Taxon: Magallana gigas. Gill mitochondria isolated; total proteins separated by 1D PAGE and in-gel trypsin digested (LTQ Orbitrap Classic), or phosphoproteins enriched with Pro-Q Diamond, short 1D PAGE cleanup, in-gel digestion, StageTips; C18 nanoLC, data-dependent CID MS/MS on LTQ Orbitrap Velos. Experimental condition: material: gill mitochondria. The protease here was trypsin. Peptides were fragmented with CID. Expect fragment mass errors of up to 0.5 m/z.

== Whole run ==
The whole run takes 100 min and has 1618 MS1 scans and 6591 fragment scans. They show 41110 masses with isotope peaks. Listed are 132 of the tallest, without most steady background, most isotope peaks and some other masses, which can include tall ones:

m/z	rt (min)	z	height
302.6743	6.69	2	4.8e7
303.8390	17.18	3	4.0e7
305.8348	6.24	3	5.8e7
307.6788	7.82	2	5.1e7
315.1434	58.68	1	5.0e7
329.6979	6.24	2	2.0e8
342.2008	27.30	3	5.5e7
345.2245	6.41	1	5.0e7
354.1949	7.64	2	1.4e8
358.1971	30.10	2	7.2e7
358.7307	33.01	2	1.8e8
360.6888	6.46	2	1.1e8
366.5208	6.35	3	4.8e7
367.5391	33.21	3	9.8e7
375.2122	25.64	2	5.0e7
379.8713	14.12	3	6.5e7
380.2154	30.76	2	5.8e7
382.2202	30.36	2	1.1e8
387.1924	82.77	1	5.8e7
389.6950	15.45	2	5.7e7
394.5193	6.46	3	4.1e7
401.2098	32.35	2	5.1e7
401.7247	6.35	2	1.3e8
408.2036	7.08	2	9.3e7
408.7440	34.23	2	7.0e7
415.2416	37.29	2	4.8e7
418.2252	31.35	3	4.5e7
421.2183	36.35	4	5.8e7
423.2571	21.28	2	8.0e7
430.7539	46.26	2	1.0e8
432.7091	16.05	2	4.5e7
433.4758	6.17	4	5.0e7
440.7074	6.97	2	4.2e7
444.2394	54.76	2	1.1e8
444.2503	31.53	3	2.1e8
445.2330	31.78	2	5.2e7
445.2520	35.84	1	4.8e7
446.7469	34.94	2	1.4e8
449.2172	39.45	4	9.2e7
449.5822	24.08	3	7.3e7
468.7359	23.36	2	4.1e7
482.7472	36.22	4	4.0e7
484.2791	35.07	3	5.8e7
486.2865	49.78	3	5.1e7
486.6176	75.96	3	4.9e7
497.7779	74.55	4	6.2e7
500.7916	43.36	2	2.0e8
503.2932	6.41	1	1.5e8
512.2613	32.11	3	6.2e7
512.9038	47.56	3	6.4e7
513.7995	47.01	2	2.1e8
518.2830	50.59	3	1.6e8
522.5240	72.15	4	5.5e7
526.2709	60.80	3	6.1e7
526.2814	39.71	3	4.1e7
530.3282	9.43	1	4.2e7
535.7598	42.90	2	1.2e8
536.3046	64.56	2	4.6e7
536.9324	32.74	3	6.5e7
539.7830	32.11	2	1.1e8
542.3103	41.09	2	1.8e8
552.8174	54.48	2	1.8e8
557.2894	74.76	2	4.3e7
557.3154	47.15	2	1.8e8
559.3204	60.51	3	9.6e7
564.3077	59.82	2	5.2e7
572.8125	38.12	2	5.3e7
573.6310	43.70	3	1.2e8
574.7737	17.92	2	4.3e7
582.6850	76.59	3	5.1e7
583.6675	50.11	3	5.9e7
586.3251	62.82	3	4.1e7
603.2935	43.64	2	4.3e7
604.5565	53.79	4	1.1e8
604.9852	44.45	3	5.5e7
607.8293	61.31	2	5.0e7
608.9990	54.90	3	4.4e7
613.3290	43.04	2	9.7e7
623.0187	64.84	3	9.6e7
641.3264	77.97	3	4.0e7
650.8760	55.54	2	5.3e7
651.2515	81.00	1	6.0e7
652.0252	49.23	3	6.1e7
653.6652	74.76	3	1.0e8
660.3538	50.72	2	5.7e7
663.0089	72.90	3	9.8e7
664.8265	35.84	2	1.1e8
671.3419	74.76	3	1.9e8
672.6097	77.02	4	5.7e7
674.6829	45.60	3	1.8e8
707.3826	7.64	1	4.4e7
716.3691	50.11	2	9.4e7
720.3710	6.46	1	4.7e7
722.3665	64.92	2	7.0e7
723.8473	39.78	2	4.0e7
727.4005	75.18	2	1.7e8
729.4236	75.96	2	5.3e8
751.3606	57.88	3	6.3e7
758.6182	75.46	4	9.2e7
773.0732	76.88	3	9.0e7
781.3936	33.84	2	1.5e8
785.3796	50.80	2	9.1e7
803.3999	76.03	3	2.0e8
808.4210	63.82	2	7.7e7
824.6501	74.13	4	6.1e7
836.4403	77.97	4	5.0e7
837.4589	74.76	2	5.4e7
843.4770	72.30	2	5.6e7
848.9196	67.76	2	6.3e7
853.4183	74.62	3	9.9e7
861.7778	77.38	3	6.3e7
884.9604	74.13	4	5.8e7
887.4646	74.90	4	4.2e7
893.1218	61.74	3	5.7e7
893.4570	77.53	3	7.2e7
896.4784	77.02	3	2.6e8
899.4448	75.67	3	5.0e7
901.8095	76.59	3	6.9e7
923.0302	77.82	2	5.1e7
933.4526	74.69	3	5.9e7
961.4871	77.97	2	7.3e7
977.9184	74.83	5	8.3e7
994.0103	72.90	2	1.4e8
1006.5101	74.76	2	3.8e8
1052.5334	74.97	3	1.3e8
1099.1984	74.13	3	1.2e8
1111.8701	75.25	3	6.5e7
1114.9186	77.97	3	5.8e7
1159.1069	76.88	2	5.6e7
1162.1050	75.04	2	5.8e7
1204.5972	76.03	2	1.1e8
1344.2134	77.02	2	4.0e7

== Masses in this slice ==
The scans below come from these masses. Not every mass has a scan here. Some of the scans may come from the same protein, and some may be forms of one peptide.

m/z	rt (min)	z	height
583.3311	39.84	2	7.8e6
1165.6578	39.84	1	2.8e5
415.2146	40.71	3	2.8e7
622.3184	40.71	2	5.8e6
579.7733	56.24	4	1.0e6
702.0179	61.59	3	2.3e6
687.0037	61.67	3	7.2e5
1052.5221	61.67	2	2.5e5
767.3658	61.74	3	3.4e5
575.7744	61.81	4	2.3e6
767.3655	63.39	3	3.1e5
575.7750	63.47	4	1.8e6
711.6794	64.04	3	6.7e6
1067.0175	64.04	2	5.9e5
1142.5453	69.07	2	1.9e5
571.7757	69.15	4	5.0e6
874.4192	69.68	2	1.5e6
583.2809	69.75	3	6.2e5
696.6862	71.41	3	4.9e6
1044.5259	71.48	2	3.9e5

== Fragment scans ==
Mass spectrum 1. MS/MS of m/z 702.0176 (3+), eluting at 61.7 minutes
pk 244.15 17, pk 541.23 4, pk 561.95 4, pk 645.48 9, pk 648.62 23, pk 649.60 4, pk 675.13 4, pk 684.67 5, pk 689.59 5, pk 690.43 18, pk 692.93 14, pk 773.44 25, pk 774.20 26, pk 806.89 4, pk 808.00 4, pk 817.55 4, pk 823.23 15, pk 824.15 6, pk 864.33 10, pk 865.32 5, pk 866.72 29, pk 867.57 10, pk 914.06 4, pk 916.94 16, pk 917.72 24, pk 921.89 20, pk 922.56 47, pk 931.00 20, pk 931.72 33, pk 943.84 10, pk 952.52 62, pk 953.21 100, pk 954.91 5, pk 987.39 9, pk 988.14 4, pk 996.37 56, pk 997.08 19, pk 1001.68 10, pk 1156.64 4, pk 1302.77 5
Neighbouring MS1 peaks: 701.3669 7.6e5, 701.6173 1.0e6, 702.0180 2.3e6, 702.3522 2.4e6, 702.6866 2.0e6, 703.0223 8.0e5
Match: ISATSVFFESM[Oxidation]PYRIDPK (fairly high, 90%)
From: Serine hydroxymethyltransferase (CGI_10008707, K1QCY0, Magallana gigas)
Annotated peaks: y2 = 244.15, y9(2+) = 561.95, y13(2+) = 823.23, y14(2+) = 866.72, y15(2+) = 916.94, y16(2+) = 952.52, y17(2+) = 996.37, b16(2+) = 931.00, b6-18 = 541.23, b12-18(2+) = 648.62, b14-18(2+) = 808.00, b15-18(2+) = 864.33, b16-18(2+) = 921.89, y12(2+) or y6-18 = 773.44, y16-18(2+) or y16-17(2+) = 943.84, y17-18(2+) or y17-17(2+) = 987.39

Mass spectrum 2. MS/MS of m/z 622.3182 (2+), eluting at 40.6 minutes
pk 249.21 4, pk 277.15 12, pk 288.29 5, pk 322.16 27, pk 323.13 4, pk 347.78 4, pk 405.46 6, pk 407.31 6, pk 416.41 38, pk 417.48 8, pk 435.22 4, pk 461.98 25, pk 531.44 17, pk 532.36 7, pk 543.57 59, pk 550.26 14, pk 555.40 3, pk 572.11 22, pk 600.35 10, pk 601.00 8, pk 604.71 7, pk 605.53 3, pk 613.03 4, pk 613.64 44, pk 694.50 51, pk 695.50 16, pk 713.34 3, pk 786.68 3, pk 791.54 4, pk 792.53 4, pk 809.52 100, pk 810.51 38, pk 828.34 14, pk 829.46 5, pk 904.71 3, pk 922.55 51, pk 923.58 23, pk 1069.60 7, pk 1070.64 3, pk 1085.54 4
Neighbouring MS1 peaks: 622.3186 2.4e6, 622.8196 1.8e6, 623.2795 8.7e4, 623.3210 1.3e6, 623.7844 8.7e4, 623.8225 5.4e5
Match: TGYIDYDKLR (high, 99%)
From: Serine hydroxymethyltransferase (CGI_10008707, K1QCY0, Magallana gigas)
Annotated peaks: y2 = 288.29, y3 = 416.41, y4 = 531.44, y5 = 694.50, y5(2+) = 347.78, y6 = 809.52, y6(2+) = 405.46, y7 = 922.55, y7(2+) = 461.98, y8 = 1085.54, y8(2+) = 543.57, y9(2+) = 572.11, b3 = 322.16, b4 = 435.22, b5 = 550.26, b6 = 713.34, b7 = 828.34, b9 = 1069.60, y6-18 = 791.54, a4 = 407.31, precursor-18(2+) = 613.64, y3 isotope = 417.48, y5 isotope = 695.50, y6 isotope = 810.51, b7 isotope = 829.46, y7 isotope = 923.58, b9 isotope = 1070.64

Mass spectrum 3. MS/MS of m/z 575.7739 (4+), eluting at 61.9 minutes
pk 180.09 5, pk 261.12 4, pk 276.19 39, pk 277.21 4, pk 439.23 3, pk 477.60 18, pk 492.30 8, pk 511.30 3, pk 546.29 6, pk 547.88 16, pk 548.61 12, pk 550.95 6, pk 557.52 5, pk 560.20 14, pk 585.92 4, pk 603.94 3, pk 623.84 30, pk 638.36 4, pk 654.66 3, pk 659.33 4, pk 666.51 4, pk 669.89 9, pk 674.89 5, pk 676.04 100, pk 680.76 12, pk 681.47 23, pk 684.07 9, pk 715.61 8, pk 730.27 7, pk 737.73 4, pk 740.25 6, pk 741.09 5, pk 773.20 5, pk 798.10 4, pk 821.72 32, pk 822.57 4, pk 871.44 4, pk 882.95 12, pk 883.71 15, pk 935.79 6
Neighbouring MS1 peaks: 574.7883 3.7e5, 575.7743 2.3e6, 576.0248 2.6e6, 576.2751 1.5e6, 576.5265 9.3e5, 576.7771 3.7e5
Match: IM[Oxidation]GLDLPDGGHLTHGFMTDTR (high, 99%)
From: Serine hydroxymethyltransferase (CGI_10008707, K1QCY0, Magallana gigas)
Annotated peaks: y2 = 276.19, y4 = 492.30, y13(2+) = 715.61, y13(3+) = 477.60, y14(2+) = 773.20, y15(2+) = 821.72, y17(2+) = 935.79, y19(3+) = 680.76, b2 = 261.12, b5 = 546.29, b6 = 659.33, b8 = 871.44, b16(3+) = 560.20, b19(3+) = 676.04, b19-18(3+) = 669.89

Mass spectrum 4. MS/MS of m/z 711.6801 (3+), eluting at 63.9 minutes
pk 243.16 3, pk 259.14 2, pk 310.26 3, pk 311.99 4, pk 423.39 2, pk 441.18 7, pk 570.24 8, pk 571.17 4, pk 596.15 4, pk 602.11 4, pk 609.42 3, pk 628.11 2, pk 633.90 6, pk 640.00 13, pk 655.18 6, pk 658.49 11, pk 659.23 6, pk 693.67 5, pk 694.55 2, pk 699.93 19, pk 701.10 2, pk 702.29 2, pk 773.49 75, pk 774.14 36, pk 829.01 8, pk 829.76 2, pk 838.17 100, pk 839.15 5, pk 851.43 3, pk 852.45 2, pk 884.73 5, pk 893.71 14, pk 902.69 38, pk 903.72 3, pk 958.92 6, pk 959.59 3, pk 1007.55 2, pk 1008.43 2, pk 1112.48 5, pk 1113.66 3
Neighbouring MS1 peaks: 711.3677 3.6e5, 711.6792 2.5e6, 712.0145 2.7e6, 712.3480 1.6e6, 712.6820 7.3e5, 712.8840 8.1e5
Match: ESLEEDDPELMSIIKQEK (fairly high, 90%)
From: Serine hydroxymethyltransferase (CGI_10008707, K1QCY0, Magallana gigas)
Annotated peaks: y7(2+) = 423.39, y11(2+) = 658.49, y13(2+) = 773.49, y14(2+) = 838.17, y15(2+) = 902.69, y16(2+) = 958.92, y16(3+) = 640.00, y14-18(2+) = 829.01, y15-18(2+) = 893.71, b4-18 = 441.18, b5-18 or b10-18(2+) = 570.24

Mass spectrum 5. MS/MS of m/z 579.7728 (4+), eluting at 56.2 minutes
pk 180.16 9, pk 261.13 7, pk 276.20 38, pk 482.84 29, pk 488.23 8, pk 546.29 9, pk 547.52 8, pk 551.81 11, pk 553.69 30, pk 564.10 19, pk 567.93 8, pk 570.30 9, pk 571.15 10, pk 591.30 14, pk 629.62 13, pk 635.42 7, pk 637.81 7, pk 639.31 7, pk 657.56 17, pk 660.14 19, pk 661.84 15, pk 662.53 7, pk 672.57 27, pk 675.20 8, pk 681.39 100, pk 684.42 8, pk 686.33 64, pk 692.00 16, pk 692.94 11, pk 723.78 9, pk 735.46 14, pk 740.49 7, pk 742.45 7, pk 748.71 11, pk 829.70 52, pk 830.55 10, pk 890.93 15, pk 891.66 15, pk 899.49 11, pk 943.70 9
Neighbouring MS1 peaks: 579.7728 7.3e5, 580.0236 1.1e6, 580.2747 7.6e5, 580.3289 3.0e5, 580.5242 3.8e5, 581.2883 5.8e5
Against scan 3, this peptide measures about 16.00 Da heavier. Recurring here: that scan's b2, b5 and y2. Shifted by that mass, divided by the ion's charge: scan 3's b19(3+) to 681.39, y13(2+) to 723.78, y13(3+) to 482.84, y15(2+) to 829.70, y17(2+) to 943.70.
Match: IM[Oxidation]GLDLPDGGHLTHGFM[Oxidation]TDTR (fairly high, 90%)
From: Serine hydroxymethyltransferase (CGI_10008707, K1QCY0, Magallana gigas)
Annotated peaks: y2 = 276.20, y5 = 639.31, y13(2+) = 723.78, y13(3+) = 482.84, y15(2+) = 829.70, y15(3+) = 553.69, y16(3+) = 591.30, y17(2+) = 943.70, y17(3+) = 629.62, y19(3+) = 686.33, b2 = 261.13, b5 = 546.29, b19(3+) = 681.39

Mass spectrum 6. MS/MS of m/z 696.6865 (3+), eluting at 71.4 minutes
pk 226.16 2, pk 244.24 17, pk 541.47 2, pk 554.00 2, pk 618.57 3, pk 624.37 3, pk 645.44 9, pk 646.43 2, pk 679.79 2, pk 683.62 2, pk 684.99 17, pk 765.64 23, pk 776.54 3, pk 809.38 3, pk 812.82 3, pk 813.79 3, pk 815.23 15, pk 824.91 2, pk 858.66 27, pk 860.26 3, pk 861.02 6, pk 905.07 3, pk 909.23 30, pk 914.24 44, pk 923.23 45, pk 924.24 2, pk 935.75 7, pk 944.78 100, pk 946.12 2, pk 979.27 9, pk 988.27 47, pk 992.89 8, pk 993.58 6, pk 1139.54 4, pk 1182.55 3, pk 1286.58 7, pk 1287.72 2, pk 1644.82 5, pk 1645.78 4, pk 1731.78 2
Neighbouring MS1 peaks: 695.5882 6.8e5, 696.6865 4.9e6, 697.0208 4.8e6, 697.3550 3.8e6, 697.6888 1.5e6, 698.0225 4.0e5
Compared with scan 1, this peptide measures about 15.99 Da lighter. The peaks in common include scan 1's y2. Shifted by that mass, divided by the ion's charge: scan 1's b16(2+) to 923.23, y9(2+) to 554.00, y13(2+) to 815.23, y14(2+) to 858.66, y15(2+) to 909.23.
Match: ISATSVFFESMPYRIDPK (high, 99%)
From: Serine hydroxymethyltransferase (CGI_10008707, K1QCY0, Magallana gigas)
Annotated peaks: y2 = 244.24, y9(2+) = 554.00, y10(2+) = 618.57, y12(2+) = 765.64, y13(2+) = 815.23, y14(2+) = 858.66, y15(2+) = 909.23, y16(2+) = 944.78, y17(2+) = 988.27, b14(2+) = 809.38, b16(2+) = 923.23, y2-18 = 226.16, y17-18(2+) = 979.27, b6-18 = 541.47, b11-18 = 1182.55, b16-18(2+) = 914.24

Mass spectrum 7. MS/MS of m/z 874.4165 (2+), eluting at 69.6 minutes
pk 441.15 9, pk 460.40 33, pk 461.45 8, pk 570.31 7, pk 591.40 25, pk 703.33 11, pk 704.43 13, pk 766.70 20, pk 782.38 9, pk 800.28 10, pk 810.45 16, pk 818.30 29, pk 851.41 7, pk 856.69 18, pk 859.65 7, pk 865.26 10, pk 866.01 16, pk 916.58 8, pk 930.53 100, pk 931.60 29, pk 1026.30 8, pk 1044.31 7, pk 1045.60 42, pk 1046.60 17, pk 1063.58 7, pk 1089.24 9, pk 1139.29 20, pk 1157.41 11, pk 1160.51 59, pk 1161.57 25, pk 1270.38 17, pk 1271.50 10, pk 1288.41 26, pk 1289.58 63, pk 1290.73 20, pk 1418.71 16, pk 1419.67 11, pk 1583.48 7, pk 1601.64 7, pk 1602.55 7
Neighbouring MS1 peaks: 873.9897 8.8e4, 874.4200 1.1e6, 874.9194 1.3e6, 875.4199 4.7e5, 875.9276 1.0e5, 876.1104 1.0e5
Match: ESLEEDDPELMSIIK (high, 99%)
From: Serine hydroxymethyltransferase (CGI_10008707, K1QCY0, Magallana gigas)
Annotated peaks: y4 = 460.40, y5 = 591.40, y6 = 704.43, y8 = 930.53, y9 = 1045.60, y10 = 1160.51, y11 = 1289.58, y12 = 1418.71, y13(2+) = 766.70, b6 = 703.33, b7 = 818.30, b9 = 1044.31, b10 = 1157.41, b11 = 1288.41, b14 = 1601.64, b4-18 = 441.15, b5-18 = 570.31, b7-18 = 800.28, b9-18 = 1026.30, precursor-18(2+) = 865.26, y4 isotope = 461.45, y8 isotope = 931.60, y9 isotope = 1046.60, y10 isotope = 1161.57, y11 isotope = 1290.73, y12 isotope = 1419.67, b14 isotope = 1602.55

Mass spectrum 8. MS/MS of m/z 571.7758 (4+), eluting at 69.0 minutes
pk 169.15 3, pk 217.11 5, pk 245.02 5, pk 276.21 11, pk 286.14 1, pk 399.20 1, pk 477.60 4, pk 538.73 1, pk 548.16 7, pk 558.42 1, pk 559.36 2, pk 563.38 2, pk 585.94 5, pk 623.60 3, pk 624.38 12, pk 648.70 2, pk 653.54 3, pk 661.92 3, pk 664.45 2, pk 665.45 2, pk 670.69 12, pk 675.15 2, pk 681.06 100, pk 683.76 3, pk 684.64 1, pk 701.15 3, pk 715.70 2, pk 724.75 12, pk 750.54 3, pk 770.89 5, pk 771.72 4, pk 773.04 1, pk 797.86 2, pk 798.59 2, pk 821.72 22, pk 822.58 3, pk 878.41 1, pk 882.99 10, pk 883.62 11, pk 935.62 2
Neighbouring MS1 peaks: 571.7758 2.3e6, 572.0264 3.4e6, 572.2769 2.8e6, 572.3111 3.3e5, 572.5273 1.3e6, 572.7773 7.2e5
Against scan 3, this peptide measures about 15.99 Da lighter. Recurring here: scan 3's y2, y13(2+), y15(2+), y17(2+) and y19(3+). Shifted by that mass, divided by the ion's charge: scan 3's b2 to 245.02, b19(3+) to 670.69.
Match: IMGLDLPDGGHLTHGFMTDTR (high, 99%)
From: Serine hydroxymethyltransferase (CGI_10008707, K1QCY0, Magallana gigas)
Annotated peaks: y2 = 276.21, y13(2+) = 715.70, y15(2+) = 821.72, y15(3+) = 548.16, y16(3+) = 585.94, y17(2+) = 935.62, y17(3+) = 624.38, y18(3+) = 661.92, y19(3+) = 681.06, y20(3+) = 724.75, b2 = 245.02, b19(3+) = 670.69, a2 = 217.11

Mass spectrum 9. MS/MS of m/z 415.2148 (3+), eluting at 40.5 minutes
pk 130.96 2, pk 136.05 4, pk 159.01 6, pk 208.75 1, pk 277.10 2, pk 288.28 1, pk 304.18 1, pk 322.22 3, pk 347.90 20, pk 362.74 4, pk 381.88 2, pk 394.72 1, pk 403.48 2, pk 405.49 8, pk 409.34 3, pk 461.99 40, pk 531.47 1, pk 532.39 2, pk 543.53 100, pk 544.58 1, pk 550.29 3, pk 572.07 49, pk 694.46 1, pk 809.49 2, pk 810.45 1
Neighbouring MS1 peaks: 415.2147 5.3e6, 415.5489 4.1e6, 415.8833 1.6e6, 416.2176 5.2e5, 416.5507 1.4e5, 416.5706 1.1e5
The same neutral mass as scan 2, at another charge and at about the same time. Recurring here: that scan's y2, y5, y5(2+), y6, y6(2+), y7(2+), y8(2+) and y9(2+).
Match: TGYIDYDKLR (high, 99%)
From: Serine hydroxymethyltransferase (CGI_10008707, K1QCY0, Magallana gigas)
Annotated peaks: y2 = 288.28, y5 = 694.46, y5(2+) = 347.90, y6 = 809.49, y6(2+) = 405.49, y7(2+) = 461.99, y8(2+) = 543.53, y8(3+) = 362.74, y9(2+) = 572.07, b2 = 159.01, b3 = 322.22, b5 = 550.29, precursor-18(3+) = 409.34, imm(Y) = 136.05

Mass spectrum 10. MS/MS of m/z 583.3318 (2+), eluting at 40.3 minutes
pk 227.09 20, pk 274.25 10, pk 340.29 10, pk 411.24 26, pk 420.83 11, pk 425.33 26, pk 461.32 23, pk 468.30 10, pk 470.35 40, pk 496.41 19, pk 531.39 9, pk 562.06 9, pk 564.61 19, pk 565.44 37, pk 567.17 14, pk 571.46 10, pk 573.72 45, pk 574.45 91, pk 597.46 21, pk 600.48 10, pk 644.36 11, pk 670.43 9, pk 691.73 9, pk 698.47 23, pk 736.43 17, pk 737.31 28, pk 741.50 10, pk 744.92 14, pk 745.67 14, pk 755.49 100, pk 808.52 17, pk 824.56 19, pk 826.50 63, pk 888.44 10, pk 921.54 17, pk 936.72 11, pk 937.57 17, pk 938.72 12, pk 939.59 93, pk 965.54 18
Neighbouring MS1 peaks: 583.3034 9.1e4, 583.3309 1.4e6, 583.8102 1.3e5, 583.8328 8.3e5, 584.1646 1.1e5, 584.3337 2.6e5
Match: LIIAGTTAYSR (high, 99%)
From: Serine hydroxymethyltransferase (CGI_10008707, K1QCY0, Magallana gigas)
Annotated peaks: y3 = 425.33, y4 = 496.41, y5 = 597.46, y6 = 698.47, y7 = 755.49, y8 = 826.50, y9 = 939.59, y9(2+) = 470.35, b3 = 340.29, b5 = 468.30, b7 = 670.43, b8 = 741.50, y8-18 = 808.52, y9-18 = 921.54, precursor-18(2+) = 574.45

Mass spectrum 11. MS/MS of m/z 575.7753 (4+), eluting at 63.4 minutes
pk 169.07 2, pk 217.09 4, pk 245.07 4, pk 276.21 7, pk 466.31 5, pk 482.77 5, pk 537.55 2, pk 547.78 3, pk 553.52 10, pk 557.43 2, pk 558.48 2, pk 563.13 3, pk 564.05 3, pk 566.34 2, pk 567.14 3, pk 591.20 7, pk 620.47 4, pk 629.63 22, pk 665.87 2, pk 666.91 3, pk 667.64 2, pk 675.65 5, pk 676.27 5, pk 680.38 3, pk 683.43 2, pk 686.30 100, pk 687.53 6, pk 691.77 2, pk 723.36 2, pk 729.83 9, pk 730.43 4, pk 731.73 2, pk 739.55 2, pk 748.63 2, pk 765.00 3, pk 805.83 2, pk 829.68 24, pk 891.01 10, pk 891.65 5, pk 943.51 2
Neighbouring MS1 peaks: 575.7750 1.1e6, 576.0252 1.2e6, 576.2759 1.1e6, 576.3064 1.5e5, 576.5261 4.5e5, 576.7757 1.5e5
Relative to scan 5, this peptide measures about 15.99 Da lighter. The peaks in common include that scan's y2, y15(2+), y17(3+) and y19(3+). Shifted by that mass: that scan's b2 to 245.07.
Match: IMGLDLPDGGHLTHGFM[Oxidation]TDTR (high, 98%)
From: Serine hydroxymethyltransferase (CGI_10008707, K1QCY0, Magallana gigas)
Annotated peaks: y2 = 276.21, y15(2+) = 829.68, y17(3+) = 629.63, y19(3+) = 686.30, b2 = 245.07, a2 = 217.09, y15(3+) or b11(2+) = 553.52, b14(2+) or y20(3+) = 729.83

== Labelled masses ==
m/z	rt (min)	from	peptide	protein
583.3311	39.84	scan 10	LIIAGTTAYSR	Serine hydroxymethyltransferase (K1QCY0)
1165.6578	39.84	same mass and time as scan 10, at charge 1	LIIAGTTAYSR	Serine hydroxymethyltransferase (K1QCY0)
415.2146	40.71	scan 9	TGYIDYDKLR	Serine hydroxymethyltransferase (K1QCY0)
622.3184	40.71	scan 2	TGYIDYDKLR	Serine hydroxymethyltransferase (K1QCY0)
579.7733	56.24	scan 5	IM[Oxidation]GLDLPDGGHLTHGFM[Oxidation]TDTR	Serine hydroxymethyltransferase (K1QCY0)
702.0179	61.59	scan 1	ISATSVFFESM[Oxidation]PYRIDPK	Serine hydroxymethyltransferase (K1QCY0)
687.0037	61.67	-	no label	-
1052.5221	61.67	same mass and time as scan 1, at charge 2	ISATSVFFESM[Oxidation]PYRIDPK	Serine hydroxymethyltransferase (K1QCY0)
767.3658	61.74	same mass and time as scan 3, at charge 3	IM[Oxidation]GLDLPDGGHLTHGFMTDTR	Serine hydroxymethyltransferase (K1QCY0)
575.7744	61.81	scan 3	IM[Oxidation]GLDLPDGGHLTHGFMTDTR	Serine hydroxymethyltransferase (K1QCY0)
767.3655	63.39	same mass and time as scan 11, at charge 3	IMGLDLPDGGHLTHGFM[Oxidation]TDTR	Serine hydroxymethyltransferase (K1QCY0)
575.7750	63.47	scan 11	IMGLDLPDGGHLTHGFM[Oxidation]TDTR	Serine hydroxymethyltransferase (K1QCY0)
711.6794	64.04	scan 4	ESLEEDDPELMSIIKQEK	Serine hydroxymethyltransferase (K1QCY0)
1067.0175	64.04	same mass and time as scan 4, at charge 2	ESLEEDDPELMSIIKQEK	Serine hydroxymethyltransferase (K1QCY0)
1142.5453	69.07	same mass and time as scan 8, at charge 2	IMGLDLPDGGHLTHGFMTDTR	Serine hydroxymethyltransferase (K1QCY0)
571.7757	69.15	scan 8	IMGLDLPDGGHLTHGFMTDTR	Serine hydroxymethyltransferase (K1QCY0)
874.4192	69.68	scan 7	ESLEEDDPELMSIIK	Serine hydroxymethyltransferase (K1QCY0)
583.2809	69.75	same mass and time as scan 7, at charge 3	ESLEEDDPELMSIIK	Serine hydroxymethyltransferase (K1QCY0)
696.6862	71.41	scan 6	ISATSVFFESMPYRIDPK	Serine hydroxymethyltransferase (K1QCY0)
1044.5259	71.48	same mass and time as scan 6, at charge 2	ISATSVFFESMPYRIDPK	Serine hydroxymethyltransferase (K1QCY0)

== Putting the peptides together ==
- Scans 1, 2, 3, 4, 5, 6, 7, 8, 9, 10 and 11: 6 peptides of Serine hydroxymethyltransferase (CGI_10008707, K1QCY0, Magallana gigas). These scans cover residues 33-50, 147-167, 169-196 and 206-216 of its 489 residues.